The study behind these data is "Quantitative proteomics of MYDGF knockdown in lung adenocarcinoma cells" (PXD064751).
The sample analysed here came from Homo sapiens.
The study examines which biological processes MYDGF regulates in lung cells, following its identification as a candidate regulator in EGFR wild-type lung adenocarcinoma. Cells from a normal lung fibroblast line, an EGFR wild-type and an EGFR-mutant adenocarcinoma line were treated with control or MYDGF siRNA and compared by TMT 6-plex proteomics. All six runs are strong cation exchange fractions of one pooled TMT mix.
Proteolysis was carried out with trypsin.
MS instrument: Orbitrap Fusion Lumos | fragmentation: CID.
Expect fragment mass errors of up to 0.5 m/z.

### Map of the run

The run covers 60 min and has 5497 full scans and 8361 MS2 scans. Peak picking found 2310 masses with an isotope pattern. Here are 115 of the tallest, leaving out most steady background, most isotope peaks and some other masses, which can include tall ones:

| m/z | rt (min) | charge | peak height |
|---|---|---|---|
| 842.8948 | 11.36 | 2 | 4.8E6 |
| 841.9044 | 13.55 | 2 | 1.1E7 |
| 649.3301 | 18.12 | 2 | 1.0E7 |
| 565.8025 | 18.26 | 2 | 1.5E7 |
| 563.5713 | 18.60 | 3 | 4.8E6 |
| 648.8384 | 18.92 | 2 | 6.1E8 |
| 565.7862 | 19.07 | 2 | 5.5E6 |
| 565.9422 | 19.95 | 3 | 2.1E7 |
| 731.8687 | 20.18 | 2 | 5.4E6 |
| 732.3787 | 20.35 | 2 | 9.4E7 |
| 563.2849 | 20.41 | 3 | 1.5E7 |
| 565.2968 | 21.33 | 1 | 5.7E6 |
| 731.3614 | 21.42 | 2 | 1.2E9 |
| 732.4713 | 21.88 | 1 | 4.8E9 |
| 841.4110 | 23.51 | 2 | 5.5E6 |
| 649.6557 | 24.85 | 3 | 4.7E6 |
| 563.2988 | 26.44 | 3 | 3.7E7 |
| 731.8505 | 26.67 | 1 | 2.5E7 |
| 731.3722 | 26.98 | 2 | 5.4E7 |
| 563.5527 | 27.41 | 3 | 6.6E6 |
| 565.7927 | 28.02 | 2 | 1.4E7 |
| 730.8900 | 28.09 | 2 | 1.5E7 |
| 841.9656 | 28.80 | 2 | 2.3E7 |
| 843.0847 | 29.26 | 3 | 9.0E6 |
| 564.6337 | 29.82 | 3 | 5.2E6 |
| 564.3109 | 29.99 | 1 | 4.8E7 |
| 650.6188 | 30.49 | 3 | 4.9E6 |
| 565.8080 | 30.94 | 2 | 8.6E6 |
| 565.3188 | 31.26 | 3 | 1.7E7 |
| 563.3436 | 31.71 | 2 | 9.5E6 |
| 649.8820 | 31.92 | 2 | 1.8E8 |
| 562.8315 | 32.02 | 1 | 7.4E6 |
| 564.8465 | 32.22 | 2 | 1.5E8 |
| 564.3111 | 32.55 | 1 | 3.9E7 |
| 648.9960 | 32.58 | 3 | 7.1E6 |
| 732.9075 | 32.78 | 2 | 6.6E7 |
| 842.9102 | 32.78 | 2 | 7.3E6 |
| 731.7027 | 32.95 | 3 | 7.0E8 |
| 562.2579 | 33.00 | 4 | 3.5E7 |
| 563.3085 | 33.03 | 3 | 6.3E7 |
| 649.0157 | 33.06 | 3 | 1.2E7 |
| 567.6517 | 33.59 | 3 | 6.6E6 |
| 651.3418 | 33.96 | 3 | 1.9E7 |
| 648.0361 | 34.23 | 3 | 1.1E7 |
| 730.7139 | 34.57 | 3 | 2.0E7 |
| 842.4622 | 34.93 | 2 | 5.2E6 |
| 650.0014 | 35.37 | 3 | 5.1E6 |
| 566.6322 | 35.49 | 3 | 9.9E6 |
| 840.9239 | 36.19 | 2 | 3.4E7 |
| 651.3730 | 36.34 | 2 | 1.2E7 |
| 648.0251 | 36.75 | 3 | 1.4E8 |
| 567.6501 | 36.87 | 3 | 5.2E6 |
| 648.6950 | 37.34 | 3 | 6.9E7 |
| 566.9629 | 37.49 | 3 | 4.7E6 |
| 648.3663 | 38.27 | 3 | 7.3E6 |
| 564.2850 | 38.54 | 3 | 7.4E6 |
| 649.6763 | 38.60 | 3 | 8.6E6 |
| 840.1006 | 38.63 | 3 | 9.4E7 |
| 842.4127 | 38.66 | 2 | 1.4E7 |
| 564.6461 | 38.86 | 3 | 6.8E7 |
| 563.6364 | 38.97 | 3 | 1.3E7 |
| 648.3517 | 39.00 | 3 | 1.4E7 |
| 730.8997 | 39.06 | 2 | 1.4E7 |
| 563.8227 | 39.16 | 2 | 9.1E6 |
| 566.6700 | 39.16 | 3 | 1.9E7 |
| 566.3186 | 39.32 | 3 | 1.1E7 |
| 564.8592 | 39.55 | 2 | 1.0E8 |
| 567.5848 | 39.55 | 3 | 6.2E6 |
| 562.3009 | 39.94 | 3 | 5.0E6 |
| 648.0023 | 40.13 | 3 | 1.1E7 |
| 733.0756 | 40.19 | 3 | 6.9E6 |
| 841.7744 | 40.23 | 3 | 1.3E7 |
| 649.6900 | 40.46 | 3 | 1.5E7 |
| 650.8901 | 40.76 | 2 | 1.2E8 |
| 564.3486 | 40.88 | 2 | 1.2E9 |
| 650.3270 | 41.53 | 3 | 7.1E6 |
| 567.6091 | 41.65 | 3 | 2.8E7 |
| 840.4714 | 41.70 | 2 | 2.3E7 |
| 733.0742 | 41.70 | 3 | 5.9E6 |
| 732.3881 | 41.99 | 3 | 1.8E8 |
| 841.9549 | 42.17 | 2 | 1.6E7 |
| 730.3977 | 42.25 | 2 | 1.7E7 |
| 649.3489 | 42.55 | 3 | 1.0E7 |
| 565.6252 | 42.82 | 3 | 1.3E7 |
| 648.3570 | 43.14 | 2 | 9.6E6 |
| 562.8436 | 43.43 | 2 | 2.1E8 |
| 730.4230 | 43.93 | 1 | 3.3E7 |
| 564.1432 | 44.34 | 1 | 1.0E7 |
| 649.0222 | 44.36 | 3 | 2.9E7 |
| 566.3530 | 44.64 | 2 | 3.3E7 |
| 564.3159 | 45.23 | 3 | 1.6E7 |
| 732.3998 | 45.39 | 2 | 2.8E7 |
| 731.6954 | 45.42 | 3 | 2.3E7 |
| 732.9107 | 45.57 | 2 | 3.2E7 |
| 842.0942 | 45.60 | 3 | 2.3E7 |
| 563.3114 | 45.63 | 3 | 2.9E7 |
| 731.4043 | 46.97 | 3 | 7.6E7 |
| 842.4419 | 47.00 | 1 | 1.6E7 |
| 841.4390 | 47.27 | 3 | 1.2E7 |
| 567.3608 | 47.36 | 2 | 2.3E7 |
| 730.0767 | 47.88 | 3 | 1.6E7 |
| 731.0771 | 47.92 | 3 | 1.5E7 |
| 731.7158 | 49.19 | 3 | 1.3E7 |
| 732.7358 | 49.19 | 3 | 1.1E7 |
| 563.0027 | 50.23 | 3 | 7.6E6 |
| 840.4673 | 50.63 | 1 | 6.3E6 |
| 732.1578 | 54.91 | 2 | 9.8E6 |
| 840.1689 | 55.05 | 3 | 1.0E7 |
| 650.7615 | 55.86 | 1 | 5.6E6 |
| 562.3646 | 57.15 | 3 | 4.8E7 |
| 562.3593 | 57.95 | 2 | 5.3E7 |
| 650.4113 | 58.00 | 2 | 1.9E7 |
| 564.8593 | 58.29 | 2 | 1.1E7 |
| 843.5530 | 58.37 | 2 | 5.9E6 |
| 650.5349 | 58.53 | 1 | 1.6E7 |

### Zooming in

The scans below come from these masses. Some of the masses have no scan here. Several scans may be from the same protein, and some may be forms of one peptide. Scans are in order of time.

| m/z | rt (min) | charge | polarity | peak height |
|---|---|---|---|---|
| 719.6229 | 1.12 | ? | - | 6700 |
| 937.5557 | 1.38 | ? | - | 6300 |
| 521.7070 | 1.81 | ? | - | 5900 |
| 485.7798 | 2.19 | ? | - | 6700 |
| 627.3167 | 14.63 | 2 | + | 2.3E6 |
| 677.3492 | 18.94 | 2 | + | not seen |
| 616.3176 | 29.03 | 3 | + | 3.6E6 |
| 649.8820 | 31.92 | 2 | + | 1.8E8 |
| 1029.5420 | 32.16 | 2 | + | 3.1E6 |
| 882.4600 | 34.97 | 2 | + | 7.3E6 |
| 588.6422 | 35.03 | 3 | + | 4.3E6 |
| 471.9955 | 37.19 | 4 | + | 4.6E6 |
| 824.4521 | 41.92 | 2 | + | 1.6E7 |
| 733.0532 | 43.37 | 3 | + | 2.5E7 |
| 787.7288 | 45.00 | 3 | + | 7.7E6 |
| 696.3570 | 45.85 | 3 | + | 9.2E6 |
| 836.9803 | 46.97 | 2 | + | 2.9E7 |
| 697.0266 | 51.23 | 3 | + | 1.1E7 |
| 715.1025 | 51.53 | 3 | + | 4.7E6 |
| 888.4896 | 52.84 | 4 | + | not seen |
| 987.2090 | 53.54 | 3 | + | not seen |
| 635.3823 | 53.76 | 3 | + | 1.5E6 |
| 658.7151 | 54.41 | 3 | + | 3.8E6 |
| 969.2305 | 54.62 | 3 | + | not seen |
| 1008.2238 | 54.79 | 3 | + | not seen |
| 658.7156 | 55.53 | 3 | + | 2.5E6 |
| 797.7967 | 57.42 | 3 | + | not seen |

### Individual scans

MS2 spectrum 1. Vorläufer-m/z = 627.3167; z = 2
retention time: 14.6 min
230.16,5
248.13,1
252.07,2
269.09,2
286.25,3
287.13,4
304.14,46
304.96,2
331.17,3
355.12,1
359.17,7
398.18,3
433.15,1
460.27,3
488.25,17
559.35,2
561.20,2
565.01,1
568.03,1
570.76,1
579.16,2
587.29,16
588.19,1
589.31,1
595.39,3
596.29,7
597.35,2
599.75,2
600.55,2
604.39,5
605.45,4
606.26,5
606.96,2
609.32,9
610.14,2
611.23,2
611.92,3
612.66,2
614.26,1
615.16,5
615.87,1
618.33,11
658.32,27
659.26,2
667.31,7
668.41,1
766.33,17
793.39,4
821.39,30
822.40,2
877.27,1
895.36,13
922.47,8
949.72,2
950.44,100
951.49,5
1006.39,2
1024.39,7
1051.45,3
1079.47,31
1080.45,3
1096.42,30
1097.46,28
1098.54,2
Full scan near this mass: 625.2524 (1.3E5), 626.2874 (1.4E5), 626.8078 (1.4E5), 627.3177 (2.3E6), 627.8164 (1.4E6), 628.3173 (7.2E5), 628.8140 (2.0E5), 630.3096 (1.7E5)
Marked peaks: 950.44 (b6), 304.14 (y2), 1079.47 (b7), 821.39 (b5), 658.32 (b4), 488.25 (b2), 766.33 (y6), 587.29 (b3), 895.36 (y7), 618.33 (precursor-H2O 2+), 922.47 (a6), 667.31 (y5), 359.17 (b1), 596.29 (y4), 951.49 (b6 M+1), 287.13 (y2-NH3), 793.39 (a5), 1080.45 (b7 M+1), 460.27 (a2), 331.17 (a1), 286.25 (y2-H2O), 1051.45 (a7), 659.26 (b4 M+1), 822.40 (b5 M+1), 597.35 (y4 M+1), 433.15 (y3), 668.41 (y5 M+1), 588.19 (b3 M+1)
Best match: (tmt)-EEVAYEER
Reliability: 0.99
Runners-up: none

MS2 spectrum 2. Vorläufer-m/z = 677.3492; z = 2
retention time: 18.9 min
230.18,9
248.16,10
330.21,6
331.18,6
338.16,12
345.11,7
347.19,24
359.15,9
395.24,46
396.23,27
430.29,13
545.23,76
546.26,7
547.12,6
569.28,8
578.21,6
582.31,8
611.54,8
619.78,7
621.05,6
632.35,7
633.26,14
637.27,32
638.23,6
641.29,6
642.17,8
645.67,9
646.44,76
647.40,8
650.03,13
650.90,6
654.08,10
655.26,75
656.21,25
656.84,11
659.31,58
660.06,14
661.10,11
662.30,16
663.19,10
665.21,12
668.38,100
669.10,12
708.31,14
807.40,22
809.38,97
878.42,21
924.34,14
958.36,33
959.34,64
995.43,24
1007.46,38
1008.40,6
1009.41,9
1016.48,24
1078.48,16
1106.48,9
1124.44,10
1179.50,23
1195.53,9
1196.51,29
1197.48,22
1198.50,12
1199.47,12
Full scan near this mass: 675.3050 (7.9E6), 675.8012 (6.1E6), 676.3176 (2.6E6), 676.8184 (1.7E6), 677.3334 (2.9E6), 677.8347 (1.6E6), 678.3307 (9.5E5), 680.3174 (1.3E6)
Marked peaks: 668.38 (precursor-H2O 2+), 809.38 (y7), 545.23 (b3), 646.44 (y6), 1007.46 (b7), 995.43 (y9), 347.19 (y3), 1179.50 (b9), 807.40 (b5), 878.42 (b6), 1078.48 (b8), 708.31 (b4), 924.34 (y8), 430.29 (b2), 359.15 (b1), 647.40 (y6 M+1), 546.26 (b3 M+1), 331.18 (a1), 1008.40 (b7 M+1), 330.21 (y3-NH3)
Best match: (tmt)-EADYVAQ(deam)ATR
Reliability: 0.99
Runners-up: none

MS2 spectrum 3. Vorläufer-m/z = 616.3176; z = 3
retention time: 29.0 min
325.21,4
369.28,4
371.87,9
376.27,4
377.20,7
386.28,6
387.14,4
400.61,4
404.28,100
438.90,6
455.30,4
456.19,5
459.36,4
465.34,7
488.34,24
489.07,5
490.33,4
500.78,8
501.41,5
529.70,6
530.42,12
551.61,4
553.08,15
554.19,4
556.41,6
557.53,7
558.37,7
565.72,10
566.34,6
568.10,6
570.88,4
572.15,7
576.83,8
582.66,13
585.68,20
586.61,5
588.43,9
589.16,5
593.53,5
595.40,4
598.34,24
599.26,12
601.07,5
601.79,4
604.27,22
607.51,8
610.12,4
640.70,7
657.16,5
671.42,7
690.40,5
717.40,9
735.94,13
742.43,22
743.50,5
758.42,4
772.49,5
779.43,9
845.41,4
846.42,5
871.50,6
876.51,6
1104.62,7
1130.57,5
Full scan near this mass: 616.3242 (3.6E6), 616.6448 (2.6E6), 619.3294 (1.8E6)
Marked peaks: 604.27 (y5), 735.94 (b12 2+), 530.42 (b8 2+ or a3), 565.72 (b9 2+), 779.43 (b13 2+), 717.40 (y6), 377.20 (y3), 558.37 (b3), 671.42 (b4), 1130.57 (b9), 490.33 (y4), 758.42 (b5)
Best match: (tmt)-VDNLSDEGALNISDR
Reliability: 0.90
Runners-up: none

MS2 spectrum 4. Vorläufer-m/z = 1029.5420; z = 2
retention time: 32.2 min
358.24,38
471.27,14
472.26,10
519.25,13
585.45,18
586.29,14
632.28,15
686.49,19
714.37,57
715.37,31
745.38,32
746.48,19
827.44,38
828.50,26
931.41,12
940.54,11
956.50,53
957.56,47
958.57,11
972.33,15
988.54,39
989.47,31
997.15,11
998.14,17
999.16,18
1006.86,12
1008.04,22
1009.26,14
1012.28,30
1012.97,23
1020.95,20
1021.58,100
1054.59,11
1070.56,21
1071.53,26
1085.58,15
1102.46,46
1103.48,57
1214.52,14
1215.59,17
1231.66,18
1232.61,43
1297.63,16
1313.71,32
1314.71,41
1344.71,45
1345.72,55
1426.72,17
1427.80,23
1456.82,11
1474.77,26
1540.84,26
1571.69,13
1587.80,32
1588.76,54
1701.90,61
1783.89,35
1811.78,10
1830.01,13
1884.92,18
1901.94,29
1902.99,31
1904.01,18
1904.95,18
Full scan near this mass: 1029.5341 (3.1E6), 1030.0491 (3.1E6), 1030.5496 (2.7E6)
Marked peaks: 714.37 (b4), 956.50 (b6), 1102.46 (y10), 1344.71 (y12), 988.54 (y9), 827.44 (b5), 358.24 (b1), 1587.80 (y14), 745.38 (y6), 1313.71 (b10), 989.47 (y9 M+1), 715.37 (b4 M+1), 828.50 (b5 M+1), 1070.56 (b7), 746.48 (y6 M+1), 686.49 (a4), 585.45 (b3), 1231.66 (y11), 1426.72 (b11), 1085.58 (y10-NH3), 632.28 (y5), 1214.52 (y11-NH3), 471.27 (b2), 519.25 (y4), 931.41 (y8)
Best match: (tmt)-QINELENGGEILNETR
Reliability: 0.99
Runners-up: none

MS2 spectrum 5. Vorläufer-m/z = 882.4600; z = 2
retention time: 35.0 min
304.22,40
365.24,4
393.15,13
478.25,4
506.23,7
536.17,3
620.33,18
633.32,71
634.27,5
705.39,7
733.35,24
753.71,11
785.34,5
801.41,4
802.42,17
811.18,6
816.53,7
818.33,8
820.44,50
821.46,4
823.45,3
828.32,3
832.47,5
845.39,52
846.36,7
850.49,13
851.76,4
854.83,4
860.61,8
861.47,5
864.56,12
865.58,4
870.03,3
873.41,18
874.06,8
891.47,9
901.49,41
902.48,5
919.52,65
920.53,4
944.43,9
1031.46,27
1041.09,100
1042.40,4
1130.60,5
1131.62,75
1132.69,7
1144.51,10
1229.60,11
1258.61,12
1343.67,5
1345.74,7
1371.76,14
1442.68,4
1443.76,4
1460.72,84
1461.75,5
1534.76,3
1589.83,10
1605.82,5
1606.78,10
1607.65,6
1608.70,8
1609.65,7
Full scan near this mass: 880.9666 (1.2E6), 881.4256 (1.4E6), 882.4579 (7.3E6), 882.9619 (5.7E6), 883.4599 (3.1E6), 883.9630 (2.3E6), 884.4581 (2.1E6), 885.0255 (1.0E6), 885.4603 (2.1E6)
Marked peaks: 1460.72 (b11), 1131.62 (b8), 633.32 (y5), 919.52 (b6), 845.39 (y7), 820.44 (b5), 901.49 (b6-H2O), 304.22 (y2), 1031.46 (y9), 733.35 (b4), 873.41 (precursor-H2O 2+), 620.33 (b3), 802.42 (b5-H2O), 1371.76 (y12), 393.15 (b1), 1258.61 (y11), 1589.83 (b12), 1144.51 (y10), 891.47 (a6), 944.43 (y8), 705.39 (a4), 846.36 (y7 M+1), 1132.69 (b8 M+1), 506.23 (b2), 1345.74 (b10), 1461.75 (b11 M+1), 634.27 (y5 M+1), 478.25 (a2), 920.53 (b6 M+1), 365.24 (a1), 821.46 (b5 M+1), 1443.76 (b11-NH3), 1442.68 (b11-H2O), 828.32 (y7-NH3)
Best match: (tmt)-M(diox)INLSVPDTIDER
Reliability: 0.90
Runners-up: none

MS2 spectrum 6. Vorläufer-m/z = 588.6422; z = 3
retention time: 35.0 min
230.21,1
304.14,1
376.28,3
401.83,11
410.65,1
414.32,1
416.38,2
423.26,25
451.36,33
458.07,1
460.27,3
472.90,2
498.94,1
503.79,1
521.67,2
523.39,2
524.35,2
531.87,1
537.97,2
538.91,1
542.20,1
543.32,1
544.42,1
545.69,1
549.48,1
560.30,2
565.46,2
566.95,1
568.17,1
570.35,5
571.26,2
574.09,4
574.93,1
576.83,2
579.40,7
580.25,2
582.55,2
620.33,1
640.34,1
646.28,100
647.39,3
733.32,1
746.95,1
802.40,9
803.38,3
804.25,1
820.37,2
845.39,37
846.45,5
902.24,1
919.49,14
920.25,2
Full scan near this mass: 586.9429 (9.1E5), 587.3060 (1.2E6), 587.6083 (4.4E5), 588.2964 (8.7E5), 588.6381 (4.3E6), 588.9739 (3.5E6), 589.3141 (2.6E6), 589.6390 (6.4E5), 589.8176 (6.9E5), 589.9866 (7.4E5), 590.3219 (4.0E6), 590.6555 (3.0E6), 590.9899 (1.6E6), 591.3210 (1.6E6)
Same neutral mass as scan 5, at another charge and at about the same time. Recurring here: scan 5's b5, b6 and y7.
Marked peaks: 845.39 (y7), 451.36 (b6-H2O 2+), 423.26 (y7 2+), 919.49 (b6), 802.40 (b5-H2O), 846.45 (y7 M+1), 460.27 (b6 2+), 820.37 (b5), 472.90 (y8 2+)
Best match: (tmt)-M(diox)INLSVPDTIDER
Reliability: 0.85
Runners-up: none

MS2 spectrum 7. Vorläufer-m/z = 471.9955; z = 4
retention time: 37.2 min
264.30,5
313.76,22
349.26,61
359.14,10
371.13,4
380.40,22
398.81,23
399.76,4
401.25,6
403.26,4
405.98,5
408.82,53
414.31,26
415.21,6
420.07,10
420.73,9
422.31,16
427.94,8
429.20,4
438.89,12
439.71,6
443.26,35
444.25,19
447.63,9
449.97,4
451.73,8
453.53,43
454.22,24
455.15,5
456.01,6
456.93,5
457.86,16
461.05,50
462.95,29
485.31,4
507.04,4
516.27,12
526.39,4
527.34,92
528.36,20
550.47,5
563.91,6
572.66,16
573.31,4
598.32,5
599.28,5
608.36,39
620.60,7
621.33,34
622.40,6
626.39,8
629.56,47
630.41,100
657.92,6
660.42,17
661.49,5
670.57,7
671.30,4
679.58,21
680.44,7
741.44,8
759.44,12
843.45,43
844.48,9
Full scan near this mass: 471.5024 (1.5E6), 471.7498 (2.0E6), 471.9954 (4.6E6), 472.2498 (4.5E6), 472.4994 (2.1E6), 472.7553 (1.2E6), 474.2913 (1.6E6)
Marked peaks: 527.34 (y5), 629.56 (b5), 528.36 (y5 M+1), 457.86 (y8 2+ or b8 2+), 572.66 (y11 2+ or b4), 359.14 (y3)
Best match: (tmt)-ASALGLGDGEEEAPPSR
Reliability: 0.90
Runners-up: none

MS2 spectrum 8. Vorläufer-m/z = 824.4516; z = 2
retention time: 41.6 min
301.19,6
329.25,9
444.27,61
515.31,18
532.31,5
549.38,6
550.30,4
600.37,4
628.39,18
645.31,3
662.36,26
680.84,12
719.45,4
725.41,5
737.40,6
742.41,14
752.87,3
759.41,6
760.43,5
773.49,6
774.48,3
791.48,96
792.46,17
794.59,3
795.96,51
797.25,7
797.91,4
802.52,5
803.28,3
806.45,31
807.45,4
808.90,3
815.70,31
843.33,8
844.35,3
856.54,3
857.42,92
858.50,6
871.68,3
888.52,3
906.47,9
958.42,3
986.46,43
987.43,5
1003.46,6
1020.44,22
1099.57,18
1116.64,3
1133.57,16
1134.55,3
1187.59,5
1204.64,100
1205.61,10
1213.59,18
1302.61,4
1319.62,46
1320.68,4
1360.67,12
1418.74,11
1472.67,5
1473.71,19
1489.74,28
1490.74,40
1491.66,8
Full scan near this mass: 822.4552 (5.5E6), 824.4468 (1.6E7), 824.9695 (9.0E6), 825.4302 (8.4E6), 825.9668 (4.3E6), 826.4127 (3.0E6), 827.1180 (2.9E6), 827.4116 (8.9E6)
Marked peaks: 1204.64 (y10), 791.48 (y6), 857.42 (b6), 444.27 (b2), 1319.62 (y11), 986.46 (b7), 815.70 (precursor-H2O 2+), 662.36 (y5), 1020.44 (y8), 1473.71 (b11), 628.39 (b4), 1213.59 (b9), 1099.57 (b8), 515.31 (b3), 792.46 (y6 M+1), 1133.57 (y9), 742.41 (b5), 1360.67 (b10), 1205.61 (y10 M+1), 329.25 (b1), 906.47 (y7), 858.50 (b6 M+1), 1003.46 (y8-NH3), 773.49 (y6-H2O), 301.19 (a1), 549.38 (y4), 532.31 (y4-NH3), 725.41 (b5-NH3), 1187.59 (y10-NH3), 987.43 (b7 M+1), 600.37 (a4), 1320.68 (y11 M+1), 1302.61 (y11-NH3), 645.31 (y5-NH3), 1116.64 (y9-NH3), 958.42 (a7), 1134.55 (y9 M+1), 888.52 (y7-H2O)
Best match: (tmt)-VDALNDEINFLR
Reliability: 0.99
Runners-up: none

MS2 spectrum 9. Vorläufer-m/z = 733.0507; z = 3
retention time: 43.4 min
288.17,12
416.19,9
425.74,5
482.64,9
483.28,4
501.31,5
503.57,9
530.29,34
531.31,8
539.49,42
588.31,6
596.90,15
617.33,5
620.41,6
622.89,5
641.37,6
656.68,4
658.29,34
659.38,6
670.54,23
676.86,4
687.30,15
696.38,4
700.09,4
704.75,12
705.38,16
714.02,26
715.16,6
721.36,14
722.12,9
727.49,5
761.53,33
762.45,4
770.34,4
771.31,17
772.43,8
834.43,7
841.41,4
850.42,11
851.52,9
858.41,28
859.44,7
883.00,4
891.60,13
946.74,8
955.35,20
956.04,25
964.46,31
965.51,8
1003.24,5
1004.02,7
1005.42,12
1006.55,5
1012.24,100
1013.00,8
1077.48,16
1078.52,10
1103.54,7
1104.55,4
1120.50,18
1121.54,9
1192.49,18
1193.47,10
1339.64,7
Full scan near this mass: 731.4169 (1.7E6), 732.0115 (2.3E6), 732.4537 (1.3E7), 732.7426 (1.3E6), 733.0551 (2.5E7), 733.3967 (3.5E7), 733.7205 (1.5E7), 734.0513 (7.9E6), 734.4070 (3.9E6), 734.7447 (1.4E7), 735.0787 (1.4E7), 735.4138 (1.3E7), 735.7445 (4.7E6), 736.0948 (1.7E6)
Marked peaks: 1012.24 (b15 2+), 539.49 (b7 2+), 658.29 (y5), 530.29 (y4), 761.53 (b11-H2O 2+), 964.46 (b6), 858.41 (y7), 714.02 (b10 2+), 670.54 (b9 2+), 955.35 (b14 2+), 1120.50 (y9), 1192.49 (b8), 771.31 (y6), 1077.48 (b7), 596.90 (b8 2+), 687.30 (b4), 891.60 (b13 2+), 288.17 (y2), 1005.42 (y8), 704.75 (b10-H2O 2+), 850.42 (b5), 1193.47 (b8 M+1), 1078.52 (b7 M+1), 482.64 (b6 2+), 1121.54 (y9 M+1), 503.57 (y8 2+), 416.19 (y3), 772.43 (y6 M+1), 531.31 (y4 M+1), 965.51 (b6 M+1), 1339.64 (b9), 859.44 (y7 M+1), 834.43 (b12 2+), 659.38 (y5 M+1), 501.31 (b3), 1006.55 (y8 M+1), 617.33 (y10 2+), 483.28 (b3-H2O), 841.41 (y7-NH3), 770.34 (b11 2+)
Best match: (tmt)-AAEWYNIDFSLQNQLR
Reliability: 0.99
Runners-up: none

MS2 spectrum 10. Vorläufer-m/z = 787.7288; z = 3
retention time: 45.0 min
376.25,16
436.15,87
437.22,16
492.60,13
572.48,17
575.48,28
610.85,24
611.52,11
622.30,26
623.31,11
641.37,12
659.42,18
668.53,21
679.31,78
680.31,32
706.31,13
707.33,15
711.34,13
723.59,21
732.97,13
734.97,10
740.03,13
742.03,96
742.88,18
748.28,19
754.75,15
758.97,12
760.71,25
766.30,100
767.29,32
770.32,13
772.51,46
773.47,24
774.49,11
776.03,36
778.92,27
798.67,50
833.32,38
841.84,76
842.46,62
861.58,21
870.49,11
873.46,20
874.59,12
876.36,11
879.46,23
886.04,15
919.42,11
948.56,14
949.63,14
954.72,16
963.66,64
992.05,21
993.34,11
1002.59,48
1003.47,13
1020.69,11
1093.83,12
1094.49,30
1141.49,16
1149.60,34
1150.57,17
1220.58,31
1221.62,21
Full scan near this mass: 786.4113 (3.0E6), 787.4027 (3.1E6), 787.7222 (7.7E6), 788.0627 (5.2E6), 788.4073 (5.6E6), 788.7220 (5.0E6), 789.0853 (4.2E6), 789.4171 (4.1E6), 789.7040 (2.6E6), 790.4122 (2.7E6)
Marked peaks: 766.30 (y8), 742.03 (b12 2+), 436.15 (y4), 679.31 (y7), 841.84 (b14 2+), 963.66 (b17 2+), 798.67 (b13 2+), 1002.59 (b8 or y19 2+), 772.51 (b6), 1149.60 (b9), 767.29 (y8 M+1), 1220.58 (b10), 1094.49 (b20 2+), 622.30 (y6), 773.47 (b6 M+1), 610.85 (b10 2+), 879.46 (y9), 668.53 (b11 2+), 992.05 (b18 2+), 861.58 (b15-H2O 2+), 1221.62 (b10 M+1), 873.46 (b7), 748.28 (y8-H2O), 659.42 (b5), 1150.57 (b9 M+1), 572.48 (b4), 437.22 (y4 M+1), 1141.49 (y11), 732.97 (b12-H2O 2+), 874.59 (b7 M+1), 641.37 (b5-H2O), 623.31 (y6 M+1), 870.49 (b15 2+), 1020.69 (b19 2+)
Best match: (tmt)-AGTLSITEFADM(ox)LSGN(deam)AGGFR
Reliability: 0.90
Runners-up: none

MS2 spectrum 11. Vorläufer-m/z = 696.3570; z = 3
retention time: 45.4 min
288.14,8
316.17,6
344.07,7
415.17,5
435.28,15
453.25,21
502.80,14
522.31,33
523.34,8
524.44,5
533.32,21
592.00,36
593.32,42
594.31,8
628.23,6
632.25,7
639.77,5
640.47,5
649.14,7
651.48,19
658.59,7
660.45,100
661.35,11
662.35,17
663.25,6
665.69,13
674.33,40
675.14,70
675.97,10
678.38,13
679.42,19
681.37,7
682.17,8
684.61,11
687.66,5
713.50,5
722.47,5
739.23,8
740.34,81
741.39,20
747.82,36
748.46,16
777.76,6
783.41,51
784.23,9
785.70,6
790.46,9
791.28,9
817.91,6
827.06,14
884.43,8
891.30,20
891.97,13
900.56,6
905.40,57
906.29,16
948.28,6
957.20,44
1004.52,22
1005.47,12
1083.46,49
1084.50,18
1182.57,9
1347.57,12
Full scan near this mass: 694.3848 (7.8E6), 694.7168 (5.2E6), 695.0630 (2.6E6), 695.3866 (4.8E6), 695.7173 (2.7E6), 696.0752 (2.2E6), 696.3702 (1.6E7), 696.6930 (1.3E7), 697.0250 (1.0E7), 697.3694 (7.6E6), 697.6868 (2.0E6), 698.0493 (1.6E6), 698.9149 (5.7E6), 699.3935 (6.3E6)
Marked peaks: 740.34 (y6), 905.40 (b6), 783.41 (b12 2+), 1083.46 (y9), 957.20 (b15 2+), 593.32 (y5), 674.33 (b10 2+), 747.82 (b11 2+), 592.00 (y10 2+), 522.31 (y4), 1004.52 (b7), 533.32 (b3), 453.25 (b6 2+), 741.39 (y6 M+1), 1084.50 (y9 M+1), 662.35 (b4), 906.29 (b6 M+1), 435.28 (y3), 827.06 (b13 2+), 502.80 (b7 2+), 1347.57 (b10), 1005.47 (b7 M+1), 790.46 (b5), 1182.57 (y10), 523.34 (y4 M+1), 594.31 (y5 M+1), 288.14 (y2), 900.56 (b14 2+), 663.25 (b4 M+1), 777.76 (y13 2+), 817.91 (b13-H2O 2+), 713.50 (y12 2+), 722.47 (y6-H2O), 640.47 (y11-H2O 2+)
Best match: (tmt)-FGVEQDVD(-h2o)M(ox)VFASFIR
Reliability: 0.90
Runners-up: none

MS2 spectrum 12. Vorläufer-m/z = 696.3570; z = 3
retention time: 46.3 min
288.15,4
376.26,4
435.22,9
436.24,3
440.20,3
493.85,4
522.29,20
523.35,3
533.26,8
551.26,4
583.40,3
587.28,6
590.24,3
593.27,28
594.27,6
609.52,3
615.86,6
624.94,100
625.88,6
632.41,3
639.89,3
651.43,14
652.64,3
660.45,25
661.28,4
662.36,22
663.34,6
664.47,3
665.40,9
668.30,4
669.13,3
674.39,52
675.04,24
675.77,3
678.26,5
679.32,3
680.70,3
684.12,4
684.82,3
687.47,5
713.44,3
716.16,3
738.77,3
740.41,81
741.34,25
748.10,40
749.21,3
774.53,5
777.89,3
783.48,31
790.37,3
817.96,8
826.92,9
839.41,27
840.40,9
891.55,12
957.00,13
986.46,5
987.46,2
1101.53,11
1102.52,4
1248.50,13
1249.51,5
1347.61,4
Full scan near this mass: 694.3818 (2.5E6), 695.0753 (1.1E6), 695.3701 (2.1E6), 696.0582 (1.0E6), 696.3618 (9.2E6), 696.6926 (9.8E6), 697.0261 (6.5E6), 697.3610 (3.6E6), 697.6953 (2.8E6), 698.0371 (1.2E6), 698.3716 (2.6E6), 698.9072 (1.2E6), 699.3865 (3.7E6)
Same precursor as scan 11. Recurring here: scan 11's b15 2+, y2, y3, y4, y5, y6, y12 2+ and y13 2+.
Marked peaks: 624.94 (b9 2+), 740.41 (y6), 674.39 (b10 2+), 748.10 (b11 2+), 783.48 (b12 2+), 593.27 (y5), 839.41 (y7), 741.34 (y6 M+1), 662.36 (b4), 522.29 (y4), 957.00 (b15 2+), 1248.50 (b9), 891.55 (b14-H2O 2+), 1101.53 (b8), 840.40 (y7 M+1), 435.22 (y3), 826.92 (b13 2+), 665.40 (b10-H2O 2+), 533.26 (b3), 663.34 (b4 M+1), 615.86 (b9-H2O 2+), 594.27 (y5 M+1), 1249.51 (b9 M+1), 1347.61 (b10), 551.26 (b8 2+), 493.85 (y8 2+), 288.15 (y2), 1102.52 (b8 M+1), 523.35 (y4 M+1), 436.24 (y3 M+1), 713.44 (y12 2+), 777.89 (y13 2+), 790.37 (b5), 738.77 (b11-H2O 2+)
Best match: (tmt)-FGVEQDVD(-h2o)M(ox)VFASFIR
Reliability: 0.70
Runners-up: (tmt)-FGVEQD(-h2o)VDM(ox)VFASFIR - 0.20
These differ only in where the modification sits.

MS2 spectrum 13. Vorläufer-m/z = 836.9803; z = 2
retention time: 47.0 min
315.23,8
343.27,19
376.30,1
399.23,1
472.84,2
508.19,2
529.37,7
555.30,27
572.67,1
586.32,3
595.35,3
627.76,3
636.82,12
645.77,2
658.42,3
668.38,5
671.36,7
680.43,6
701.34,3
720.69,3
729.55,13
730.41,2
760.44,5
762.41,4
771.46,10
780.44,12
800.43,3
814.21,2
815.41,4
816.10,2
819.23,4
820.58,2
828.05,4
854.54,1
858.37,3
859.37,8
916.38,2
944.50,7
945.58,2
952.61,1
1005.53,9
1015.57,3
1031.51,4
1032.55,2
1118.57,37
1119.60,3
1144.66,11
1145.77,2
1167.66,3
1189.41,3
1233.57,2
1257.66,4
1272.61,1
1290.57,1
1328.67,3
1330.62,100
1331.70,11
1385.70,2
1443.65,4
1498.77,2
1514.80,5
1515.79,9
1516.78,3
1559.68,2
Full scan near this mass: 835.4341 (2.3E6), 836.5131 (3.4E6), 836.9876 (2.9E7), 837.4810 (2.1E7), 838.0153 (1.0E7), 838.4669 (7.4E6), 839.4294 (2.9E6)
Marked peaks: 1330.62 (y12), 1118.57 (y10), 555.30 (b3), 343.27 (b1), 729.55 (y7), 1331.70 (y12 M+1), 1144.66 (b8), 1005.53 (y9), 315.23 (a1), 529.37 (y5), 944.50 (b6), 668.38 (b4), 828.05 (precursor-H2O 2+), 815.41 (b5), 1257.66 (b9), 1119.60 (y10 M+1), 858.37 (y8), 1328.67 (b10), 1015.57 (b7), 658.42 (y6), 1498.77 (b12), 1145.77 (b8 M+1), 1233.57 (y11), 730.41 (y7 M+1), 1385.70 (b11), 945.58 (b6 M+1), 399.23 (y4-NH3)
Best match: (tmt)-LPDIFEAQ(deam)IAGLR
Reliability: 0.99
Runners-up: none

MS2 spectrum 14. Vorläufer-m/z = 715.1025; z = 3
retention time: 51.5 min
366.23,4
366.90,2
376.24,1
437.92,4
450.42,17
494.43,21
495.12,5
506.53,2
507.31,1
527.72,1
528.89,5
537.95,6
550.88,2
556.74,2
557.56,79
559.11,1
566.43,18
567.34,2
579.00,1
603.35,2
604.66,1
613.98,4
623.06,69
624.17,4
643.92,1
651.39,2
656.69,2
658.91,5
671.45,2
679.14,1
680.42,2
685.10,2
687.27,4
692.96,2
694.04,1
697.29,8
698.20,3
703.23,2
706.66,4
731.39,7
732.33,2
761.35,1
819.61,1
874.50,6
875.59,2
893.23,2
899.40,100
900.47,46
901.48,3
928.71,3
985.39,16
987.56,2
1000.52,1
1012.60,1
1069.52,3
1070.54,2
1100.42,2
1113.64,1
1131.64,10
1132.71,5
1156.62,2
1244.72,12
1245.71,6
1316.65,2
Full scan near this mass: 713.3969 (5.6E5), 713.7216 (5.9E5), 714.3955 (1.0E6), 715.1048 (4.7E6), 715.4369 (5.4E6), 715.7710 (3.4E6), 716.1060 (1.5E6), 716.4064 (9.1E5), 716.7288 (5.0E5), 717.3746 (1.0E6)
Marked peaks: 899.40 (y8), 557.56 (b9-H2O 2+), 623.06 (b10 2+), 900.47 (y8 M+1), 494.43 (b7 2+), 566.43 (b9 2+), 450.42 (y8 2+), 985.39 (b17 2+), 1244.72 (b10), 1131.64 (b9), 731.39 (y6), 874.50 (b6), 1245.71 (b10 M+1), 1132.71 (b9 M+1), 366.23 (y6 2+), 613.98 (b10-H2O 2+), 1069.52 (y10), 928.71 (b16 2+), 603.35 (b3), 987.56 (b7), 1070.54 (y10 M+1), 671.45 (b11 2+), 893.23 (b15 2+), 1156.62 (y11), 732.33 (y6 M+1), 875.59 (b6 M+1), 1012.60 (y9)
Best match: (tmt)-FLLTGLLSGLPAPQFAIR
Reliability: 0.99
Runners-up: none

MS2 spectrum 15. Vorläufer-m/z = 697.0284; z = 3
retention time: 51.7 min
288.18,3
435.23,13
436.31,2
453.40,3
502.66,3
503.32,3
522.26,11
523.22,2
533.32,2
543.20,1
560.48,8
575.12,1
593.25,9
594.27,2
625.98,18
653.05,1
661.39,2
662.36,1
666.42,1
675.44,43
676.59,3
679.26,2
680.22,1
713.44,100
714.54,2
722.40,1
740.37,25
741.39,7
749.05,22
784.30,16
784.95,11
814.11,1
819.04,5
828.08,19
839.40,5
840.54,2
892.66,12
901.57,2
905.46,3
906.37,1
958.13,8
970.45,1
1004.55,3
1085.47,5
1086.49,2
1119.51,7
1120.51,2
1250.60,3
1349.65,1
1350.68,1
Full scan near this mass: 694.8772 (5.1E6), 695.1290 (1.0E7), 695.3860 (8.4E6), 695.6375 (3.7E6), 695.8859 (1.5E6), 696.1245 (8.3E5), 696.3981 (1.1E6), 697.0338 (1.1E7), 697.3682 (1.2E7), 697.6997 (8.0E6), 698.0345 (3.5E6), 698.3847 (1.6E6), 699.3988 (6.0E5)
Against scan 11, the neutral mass is about 2.01 Da heavier. Recurring here: that scan's b3, b6, b7, y2, y3, y4 and y6.
Marked peaks: 675.44 (b10 2+), 740.37 (y6), 749.05 (b11 2+), 828.08 (b13 2+), 625.98 (b9 2+), 784.30 (b12 2+), 435.23 (y3), 892.66 (b14-H2O 2+), 522.26 (y4), 593.25 (y5 or y10 2+), 560.48 (b8 2+), 958.13 (b15 2+), 741.39 (y6 M+1), 1119.51 (b8), 1085.47 (y9), 819.04 (b13-H2O 2+), 839.40 (y7), 905.46 (b6), 1250.60 (b9), 288.18 (y2), 1004.55 (b7), 436.31 (y3 M+1), 1086.49 (y9 M+1), 840.54 (y7 M+1), 523.22 (y4 M+1), 533.32 (b3), 1120.51 (b8 M+1), 906.37 (b6 M+1), 970.45 (y8), 1349.65 (b10), 1350.68 (b10 M+1)
Best match: (tmt)-FGVEQDVDMVFASFIR
Reliability: 0.99
Runners-up: none

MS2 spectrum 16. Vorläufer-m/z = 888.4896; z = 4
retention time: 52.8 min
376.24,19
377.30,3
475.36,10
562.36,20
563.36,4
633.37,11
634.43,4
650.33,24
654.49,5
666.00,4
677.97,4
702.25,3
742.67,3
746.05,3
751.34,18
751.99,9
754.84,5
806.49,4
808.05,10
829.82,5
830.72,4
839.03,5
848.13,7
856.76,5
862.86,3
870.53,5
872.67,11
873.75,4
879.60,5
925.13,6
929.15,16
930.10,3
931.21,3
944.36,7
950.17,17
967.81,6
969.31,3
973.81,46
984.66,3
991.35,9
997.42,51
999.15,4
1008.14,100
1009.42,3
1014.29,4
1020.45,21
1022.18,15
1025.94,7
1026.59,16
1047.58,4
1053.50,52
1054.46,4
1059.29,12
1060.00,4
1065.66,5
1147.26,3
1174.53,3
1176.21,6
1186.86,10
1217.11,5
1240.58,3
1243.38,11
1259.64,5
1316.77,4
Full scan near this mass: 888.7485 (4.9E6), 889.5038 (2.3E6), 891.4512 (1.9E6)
Marked peaks: 562.36 (y3), 376.24 (y1), 751.34 (b11 2+), 929.15 (b14 2+), 1022.18 (b15 2+), 872.67 (b13 2+), 1243.38 (b19 2+), 633.37 (y4), 475.36 (y2), 1186.86 (b18 2+), 808.05 (b12 2+), 848.13 (y14 2+), 654.49 (b4), 1065.66 (b16 2+), 1316.77 (b20 2+), 634.43 (y4 M+1), 563.36 (y3 M+1), 377.30 (y1 M+1), 984.66 (b7), 1240.58 (b9)
Best match: (tmt)-VLLVSDQQQNFLELWSEILM(ox)TGGAASVK(tmt)
Reliability: 0.90
Runners-up: none

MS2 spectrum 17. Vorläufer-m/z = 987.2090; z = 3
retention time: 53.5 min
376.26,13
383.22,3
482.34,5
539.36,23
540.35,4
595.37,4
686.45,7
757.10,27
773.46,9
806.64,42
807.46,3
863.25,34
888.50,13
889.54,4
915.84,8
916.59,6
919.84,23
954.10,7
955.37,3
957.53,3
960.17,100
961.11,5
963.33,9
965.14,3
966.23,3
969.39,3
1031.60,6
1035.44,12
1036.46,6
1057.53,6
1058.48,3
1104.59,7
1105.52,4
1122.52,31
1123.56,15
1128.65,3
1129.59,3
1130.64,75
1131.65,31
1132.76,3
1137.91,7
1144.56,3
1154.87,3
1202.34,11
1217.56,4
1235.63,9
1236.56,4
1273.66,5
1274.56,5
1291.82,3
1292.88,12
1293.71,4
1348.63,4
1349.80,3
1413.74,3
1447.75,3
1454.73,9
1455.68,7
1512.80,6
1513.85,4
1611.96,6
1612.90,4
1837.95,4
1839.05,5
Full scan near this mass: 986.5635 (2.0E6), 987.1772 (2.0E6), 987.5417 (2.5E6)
Marked peaks: 1130.64 (b8), 806.64 (b12 2+), 863.25 (b13 2+), 1122.52 (y7), 1131.65 (b8 M+1), 757.10 (b11 2+), 919.84 (b14 2+), 539.36 (y2), 1123.56 (y7 M+1), 888.50 (y5), 376.26 (y1), 1292.88 (b20 2+), 1035.44 (y6), 1202.34 (b19-H2O 2+), 773.46 (y4), 1235.63 (y8), 963.33 (b15 2+), 915.84 (y13 2+), 686.45 (y3), 954.10 (b15-H2O 2+), 1104.59 (y7-H2O), 1036.46 (y6 M+1), 1512.80 (b11), 1031.60 (b7), 1611.96 (b12), 916.59 (b6), 1839.05 (b14 M+1), 889.54 (y5 M+1), 1513.85 (b11 M+1), 1236.56 (y8 M+1), 1217.56 (y8-H2O), 1348.63 (y9), 540.35 (y2 M+1), 1612.90 (b12 M+1), 1837.95 (b14), 1447.75 (y10), 1413.74 (b10), 965.14 (y14 2+), 1349.80 (y9 M+1), 1128.65 (b18-H2O 2+)
Best match: (tmt)-M(ox)IIEALDVPWVVLLSM(ox)DSFYK(tmt)
Reliability: 0.99
Runners-up: none

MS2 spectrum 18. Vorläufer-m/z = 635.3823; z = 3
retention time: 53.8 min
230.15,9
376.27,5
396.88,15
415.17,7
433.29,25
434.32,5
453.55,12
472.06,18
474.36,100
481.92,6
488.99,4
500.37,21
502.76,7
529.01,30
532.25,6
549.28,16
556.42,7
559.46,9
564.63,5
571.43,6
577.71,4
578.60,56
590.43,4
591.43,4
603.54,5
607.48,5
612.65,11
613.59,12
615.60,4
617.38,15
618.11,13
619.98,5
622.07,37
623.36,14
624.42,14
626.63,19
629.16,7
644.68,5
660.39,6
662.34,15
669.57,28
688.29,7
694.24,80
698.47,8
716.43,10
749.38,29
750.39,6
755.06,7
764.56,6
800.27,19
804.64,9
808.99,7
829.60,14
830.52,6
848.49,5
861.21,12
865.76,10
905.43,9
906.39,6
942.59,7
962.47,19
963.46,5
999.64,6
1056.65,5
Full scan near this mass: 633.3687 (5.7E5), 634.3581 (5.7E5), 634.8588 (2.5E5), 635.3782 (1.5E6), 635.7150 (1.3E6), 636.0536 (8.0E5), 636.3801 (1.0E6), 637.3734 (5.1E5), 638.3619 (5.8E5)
Marked peaks: 578.60 (b9 2+), 622.07 (b10 2+), 529.01 (b8 2+), 749.38 (y6), 669.57 (b11-H2O 2+), 500.37 (b7 2+), 800.27 (b13 2+), 962.47 (y9), 549.28 (y4), 662.34 (y5), 829.60 (b5), 453.55 (y8 2+), 865.76 (b14 2+), 905.43 (y8), 698.47 (b4-H2O), 942.59 (b6), 481.92 (y9 2+), 532.25 (y4-NH3), 830.52 (b5 M+1), 906.39 (y8 M+1), 999.64 (b7), 750.39 (y6 M+1), 1056.65 (b8), 848.49 (y7), 963.46 (y9 M+1)
Best match: (tmt)-LIIFILGGVSLNEMR
Reliability: 0.99
Runners-up: none

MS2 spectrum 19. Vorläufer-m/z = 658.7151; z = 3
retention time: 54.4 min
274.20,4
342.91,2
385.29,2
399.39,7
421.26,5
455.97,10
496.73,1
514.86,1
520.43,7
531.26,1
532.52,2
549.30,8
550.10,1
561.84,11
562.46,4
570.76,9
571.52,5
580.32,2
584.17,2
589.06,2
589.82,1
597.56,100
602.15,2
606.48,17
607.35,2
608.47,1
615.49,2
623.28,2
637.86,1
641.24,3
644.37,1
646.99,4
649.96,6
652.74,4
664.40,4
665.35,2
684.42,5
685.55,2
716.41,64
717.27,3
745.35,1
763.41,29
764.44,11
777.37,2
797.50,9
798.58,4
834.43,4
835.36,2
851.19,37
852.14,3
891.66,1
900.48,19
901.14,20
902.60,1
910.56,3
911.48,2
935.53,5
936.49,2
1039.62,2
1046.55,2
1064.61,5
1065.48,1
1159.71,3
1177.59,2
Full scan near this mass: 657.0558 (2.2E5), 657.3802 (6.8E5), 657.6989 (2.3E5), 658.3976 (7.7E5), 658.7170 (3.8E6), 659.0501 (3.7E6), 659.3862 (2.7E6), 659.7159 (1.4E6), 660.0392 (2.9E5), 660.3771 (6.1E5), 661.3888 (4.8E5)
Marked peaks: 597.56 (b9-H2O 2+), 851.19 (b13 2+), 763.41 (y6), 900.48 (b14 2+), 606.48 (b9 2+), 561.84 (b8-H2O 2+), 764.44 (y6 M+1), 455.97 (b6 2+), 797.50 (b5), 570.76 (b8 2+), 549.30 (y4), 520.43 (b7 2+), 421.26 (y3), 935.53 (y8), 684.42 (b4), 1064.61 (y9), 664.40 (y5), 646.99 (b10-H2O 2+), 834.43 (y7), 798.58 (b5 M+1), 274.20 (y2), 910.56 (b6), 1039.62 (b7), 936.49 (y8 M+1), 1046.55 (y9-H2O), 1177.59 (y10), 835.36 (y7 M+1), 665.35 (y5 M+1), 685.55 (b4 M+1), 911.48 (b6 M+1), 1065.48 (y9 M+1), 550.10 (y4 M+1)
Best match: (tmt)-LVQNIIQ(deam)TAVDQFVR
Reliability: 0.90
Runners-up: (tmt)-LVQ(deam)NIIQTAVDQFVR - 0.05
These differ only in where the modification sits.

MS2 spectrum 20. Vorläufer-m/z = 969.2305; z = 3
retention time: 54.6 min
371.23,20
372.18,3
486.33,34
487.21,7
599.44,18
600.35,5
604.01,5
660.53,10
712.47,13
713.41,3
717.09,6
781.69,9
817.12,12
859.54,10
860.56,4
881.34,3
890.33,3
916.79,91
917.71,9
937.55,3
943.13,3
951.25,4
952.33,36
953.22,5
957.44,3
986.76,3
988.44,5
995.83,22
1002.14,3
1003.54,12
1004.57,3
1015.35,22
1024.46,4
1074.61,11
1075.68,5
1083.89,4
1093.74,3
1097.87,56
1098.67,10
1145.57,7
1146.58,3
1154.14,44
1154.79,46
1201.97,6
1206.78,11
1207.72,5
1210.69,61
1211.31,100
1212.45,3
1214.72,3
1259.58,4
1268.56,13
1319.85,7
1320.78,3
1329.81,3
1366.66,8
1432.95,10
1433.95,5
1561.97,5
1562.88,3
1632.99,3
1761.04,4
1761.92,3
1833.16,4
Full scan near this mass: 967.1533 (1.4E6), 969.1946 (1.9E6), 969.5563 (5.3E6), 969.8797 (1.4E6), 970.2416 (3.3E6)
Marked peaks: 916.79 (b16 2+), 1210.69 (b22 2+), 1097.87 (b20 2+), 1154.14 (b21 2+), 952.33 (b17 2+), 486.33 (y4), 995.83 (b18 2+), 1015.35 (b19-H2O 2+), 371.23 (y3), 599.44 (y5), 1268.56 (b23 2+), 712.47 (y6), 817.12 (b14 2+), 1003.54 (y9), 1206.78 (b10), 1074.61 (y10), 859.54 (y7), 1432.95 (b12), 660.53 (b11 2+), 781.69 (b13 2+), 1319.85 (b11), 487.21 (y4 M+1), 1561.97 (b13), 1207.72 (b10 M+1), 600.35 (y5 M+1), 1433.95 (b12 M+1), 1761.04 (b15), 860.56 (y7 M+1), 1562.88 (b13 M+1), 1632.99 (b14), 1761.92 (b15 M+1), 1320.78 (b11 M+1), 1004.57 (y9 M+1), 713.41 (y6 M+1), 943.13 (b17-H2O 2+), 1093.74 (b9), 372.18 (y3 M+1)
Best match: (tmt)-Q(-nh3)LLSPGTALILLEAQAASGFLLDPVR
Reliability: 0.65
Runners-up: none

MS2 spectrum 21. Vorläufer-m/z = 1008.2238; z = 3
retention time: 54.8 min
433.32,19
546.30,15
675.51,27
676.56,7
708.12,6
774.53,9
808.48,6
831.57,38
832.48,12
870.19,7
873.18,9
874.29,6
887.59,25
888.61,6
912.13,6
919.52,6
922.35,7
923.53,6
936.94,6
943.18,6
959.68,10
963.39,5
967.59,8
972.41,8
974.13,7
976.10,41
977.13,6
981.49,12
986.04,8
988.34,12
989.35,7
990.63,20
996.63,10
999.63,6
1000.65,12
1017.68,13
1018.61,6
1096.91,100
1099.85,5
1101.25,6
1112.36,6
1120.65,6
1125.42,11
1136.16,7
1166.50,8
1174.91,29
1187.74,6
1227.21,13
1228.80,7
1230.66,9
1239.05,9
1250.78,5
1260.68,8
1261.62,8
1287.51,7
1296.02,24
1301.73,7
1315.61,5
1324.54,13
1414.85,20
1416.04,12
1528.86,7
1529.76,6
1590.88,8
Marked peaks: 1096.91 (b16 2+), 831.57 (y6), 1174.91 (b18 2+), 675.51 (y4), 887.59 (b6), 1296.02 (b20 2+), 1414.85 (b10), 433.32 (y2), 546.30 (y3), 1324.54 (b21 2+), 1017.68 (y7), 1000.65 (b7), 1416.04 (b10 M+1), 832.48 (y6 M+1), 1125.42 (y17 2+ or b17 2+), 873.18 (b13-H2O 2+), 774.53 (y5 or b5), 1239.05 (b19 2+), 1590.88 (y12-H2O), 1260.68 (y9), 1301.73 (b9), 1528.86 (b11), 676.56 (y4 M+1), 808.48 (b12 2+), 1529.76 (b11 M+1), 1018.61 (y7 M+1), 999.63 (y7-H2O), 888.61 (b6 M+1)
Best match: (tmt)-IFVQGIIWDINSFDQWGVELGK(tmt)
Reliability: 0.99
Runners-up: none

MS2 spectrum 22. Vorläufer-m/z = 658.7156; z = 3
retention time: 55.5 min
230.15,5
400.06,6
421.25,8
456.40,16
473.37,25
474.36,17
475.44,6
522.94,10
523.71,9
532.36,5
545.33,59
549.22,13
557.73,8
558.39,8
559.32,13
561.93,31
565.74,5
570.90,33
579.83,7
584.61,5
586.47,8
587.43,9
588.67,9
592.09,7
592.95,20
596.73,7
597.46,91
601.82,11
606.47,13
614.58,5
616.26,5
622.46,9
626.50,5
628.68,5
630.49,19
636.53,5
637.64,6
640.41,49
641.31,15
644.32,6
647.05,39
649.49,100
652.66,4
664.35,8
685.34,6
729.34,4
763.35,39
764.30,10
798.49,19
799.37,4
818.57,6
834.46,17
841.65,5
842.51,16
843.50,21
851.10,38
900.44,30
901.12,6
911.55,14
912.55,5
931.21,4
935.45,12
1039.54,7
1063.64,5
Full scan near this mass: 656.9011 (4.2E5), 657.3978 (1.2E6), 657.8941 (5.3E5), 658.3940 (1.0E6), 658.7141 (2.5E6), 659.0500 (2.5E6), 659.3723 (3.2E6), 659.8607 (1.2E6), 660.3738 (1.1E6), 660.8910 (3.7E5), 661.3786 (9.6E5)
Same precursor as scan 19. A modification may sit on another residue here, which would move the fragments between the two sites. Recurring here: that scan's b13 2+, b14 2+, y3, y4, y5, y6, y7 and y8.
Marked peaks: 597.46 (b9-H2O 2+), 763.35 (y6), 647.05 (b10-H2O 2+), 851.10 (b13 2+), 570.90 (b8 2+), 561.93 (b8-H2O 2+), 900.44 (b14 2+), 798.49 (b5), 834.46 (y7), 456.40 (b6 2+), 911.55 (b6), 549.22 (y4), 606.47 (b9 2+), 935.45 (y8), 764.30 (y6 M+1), 588.67 (y10 2+), 421.25 (y3), 664.35 (y5), 579.83 (y10-H2O 2+), 1039.54 (b7), 685.34 (b4), 1063.64 (y9), 912.55 (b6 M+1), 799.37 (b5 M+1)
Best match: (tmt)-LVQN(deam)IIQTAVDQFVR
Reliability: 0.85
Runners-up: (tmt)-LVQ(deam)NIIQTAVDQFVR - 0.15
These differ only in where the modification sits.

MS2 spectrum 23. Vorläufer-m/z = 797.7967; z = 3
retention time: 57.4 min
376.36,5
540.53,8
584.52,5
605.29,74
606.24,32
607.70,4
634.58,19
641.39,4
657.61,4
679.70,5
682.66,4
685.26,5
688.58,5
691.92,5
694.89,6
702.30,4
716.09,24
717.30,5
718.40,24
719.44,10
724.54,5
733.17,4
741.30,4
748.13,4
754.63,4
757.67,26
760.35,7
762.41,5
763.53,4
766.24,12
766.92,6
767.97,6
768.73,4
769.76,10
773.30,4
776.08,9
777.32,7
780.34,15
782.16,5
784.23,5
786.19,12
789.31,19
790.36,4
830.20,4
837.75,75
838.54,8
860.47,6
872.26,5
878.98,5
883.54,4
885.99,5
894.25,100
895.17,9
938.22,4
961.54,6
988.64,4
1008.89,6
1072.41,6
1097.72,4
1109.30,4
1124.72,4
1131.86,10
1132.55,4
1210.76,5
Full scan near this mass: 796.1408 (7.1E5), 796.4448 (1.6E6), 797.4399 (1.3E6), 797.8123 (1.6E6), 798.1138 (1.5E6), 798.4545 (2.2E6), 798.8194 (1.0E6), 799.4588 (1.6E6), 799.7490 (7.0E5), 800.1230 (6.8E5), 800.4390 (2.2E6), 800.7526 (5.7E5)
Marked peaks: 894.25 (b15 2+), 837.75 (b14 2+), 605.29 (y4), 606.24 (y4 M+1), 757.67 (b12-H2O 2+), 718.40 (y5), 716.09 (b11 2+), 634.58 (b10 2+), 789.31 (y6), 766.24 (b12 2+), 719.44 (y5 M+1), 961.54 (y8), 860.47 (y7), 1210.76 (b9), 1124.72 (y9), 1097.72 (b8), 790.36 (y6 M+1), 883.54 (b6), 641.39 (b4), 754.63 (b5)
Best match: (tmt)-LQGLLETLLGYTAAIPFWR
Reliability: 0.99
Runners-up: none

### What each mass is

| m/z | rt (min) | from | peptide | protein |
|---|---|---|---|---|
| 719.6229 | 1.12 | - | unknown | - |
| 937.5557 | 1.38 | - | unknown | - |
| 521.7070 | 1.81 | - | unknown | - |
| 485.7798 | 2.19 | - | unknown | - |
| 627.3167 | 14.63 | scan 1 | (tmt)-EEVAYEER | HEBP1 |
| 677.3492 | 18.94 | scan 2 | (tmt)-EADYVAQ(deam)ATR | HEBP1 |
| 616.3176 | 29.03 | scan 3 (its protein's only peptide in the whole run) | (tmt)-VDNLSDEGALNISDR | SEC24A (rests on one peptide) |
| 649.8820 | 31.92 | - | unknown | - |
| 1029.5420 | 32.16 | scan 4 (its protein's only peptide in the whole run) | (tmt)-QINELENGGEILNETR | GATB (rests on one peptide) |
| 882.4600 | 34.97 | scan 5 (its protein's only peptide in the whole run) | (tmt)-M(diox)INLSVPDTIDER | PLS3 (or a close relative) (rests on one peptide) |
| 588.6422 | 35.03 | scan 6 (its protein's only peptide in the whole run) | (tmt)-M(diox)INLSVPDTIDER | PLS3 (or a close relative) (rests on one peptide) |
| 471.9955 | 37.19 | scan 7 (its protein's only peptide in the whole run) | (tmt)-ASALGLGDGEEEAPPSR | ZNF687 (rests on one peptide) |
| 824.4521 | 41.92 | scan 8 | (tmt)-VDALNDEINFLR | KRT7 (or a close relative) |
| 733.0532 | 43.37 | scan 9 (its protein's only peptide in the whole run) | (tmt)-AAEWYNIDFSLQNQLR | FLII (or a close relative) (rests on one peptide) |
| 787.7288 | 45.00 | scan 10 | (tmt)-AGTLSITEFADM(ox)LSGN(deam)AGGFR | PLEC |
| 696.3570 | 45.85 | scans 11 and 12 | (tmt)-FGVEQDVD(-h2o)M(ox)VFASFIR | PKM |
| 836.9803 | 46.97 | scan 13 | (tmt)-LPDIFEAQ(deam)IAGLR | KRT7 (or a close relative) |
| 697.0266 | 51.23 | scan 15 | (tmt)-FGVEQDVDMVFASFIR | PKM |
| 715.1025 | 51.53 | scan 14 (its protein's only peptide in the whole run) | (tmt)-FLLTGLLSGLPAPQFAIR | WDR11 (rests on one peptide) |
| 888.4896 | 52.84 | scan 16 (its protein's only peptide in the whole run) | (tmt)-VLLVSDQQQNFLELWSEILM(ox)TGGAASVK(tmt) | TP53BP1 (rests on one peptide) |
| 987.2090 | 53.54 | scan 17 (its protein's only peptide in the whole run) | (tmt)-M(ox)IIEALDVPWVVLLSM(ox)DSFYK(tmt) | UCKL1 (rests on one peptide) |
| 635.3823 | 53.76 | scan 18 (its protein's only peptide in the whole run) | (tmt)-LIIFILGGVSLNEMR | STXBP1 (rests on one peptide) |
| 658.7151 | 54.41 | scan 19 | (tmt)-LVQNIIQ(deam)TAVDQFVR (site uncertain) | AKAP12 |
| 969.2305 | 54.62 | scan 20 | (tmt)-Q(-nh3)LLSPGTALILLEAQAASGFLLDPVR (uncertain) | PLEC, if the peptide is right |
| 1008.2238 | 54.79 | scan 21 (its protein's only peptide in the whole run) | (tmt)-IFVQGIIWDINSFDQWGVELGK(tmt) | GPI (rests on one peptide) |
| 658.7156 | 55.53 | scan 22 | (tmt)-LVQN(deam)IIQTAVDQFVR (site uncertain) | AKAP12 |
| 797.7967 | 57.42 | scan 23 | (tmt)-LQGLLETLLGYTAAIPFWR | TTYH3 |

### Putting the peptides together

- Scans 1 and 2: 2 peptides of Heme-binding protein 1 (HEBP1, Q9NRV9). These scans cover residues 27-34 and 141-150 of its 189 residues.
- Scans 8 and 13: 2 peptides of Keratin, type II cytoskeletal 7 (KRT7, P08729). These scans cover residues 137-149 and 215-226 of its 469 residues.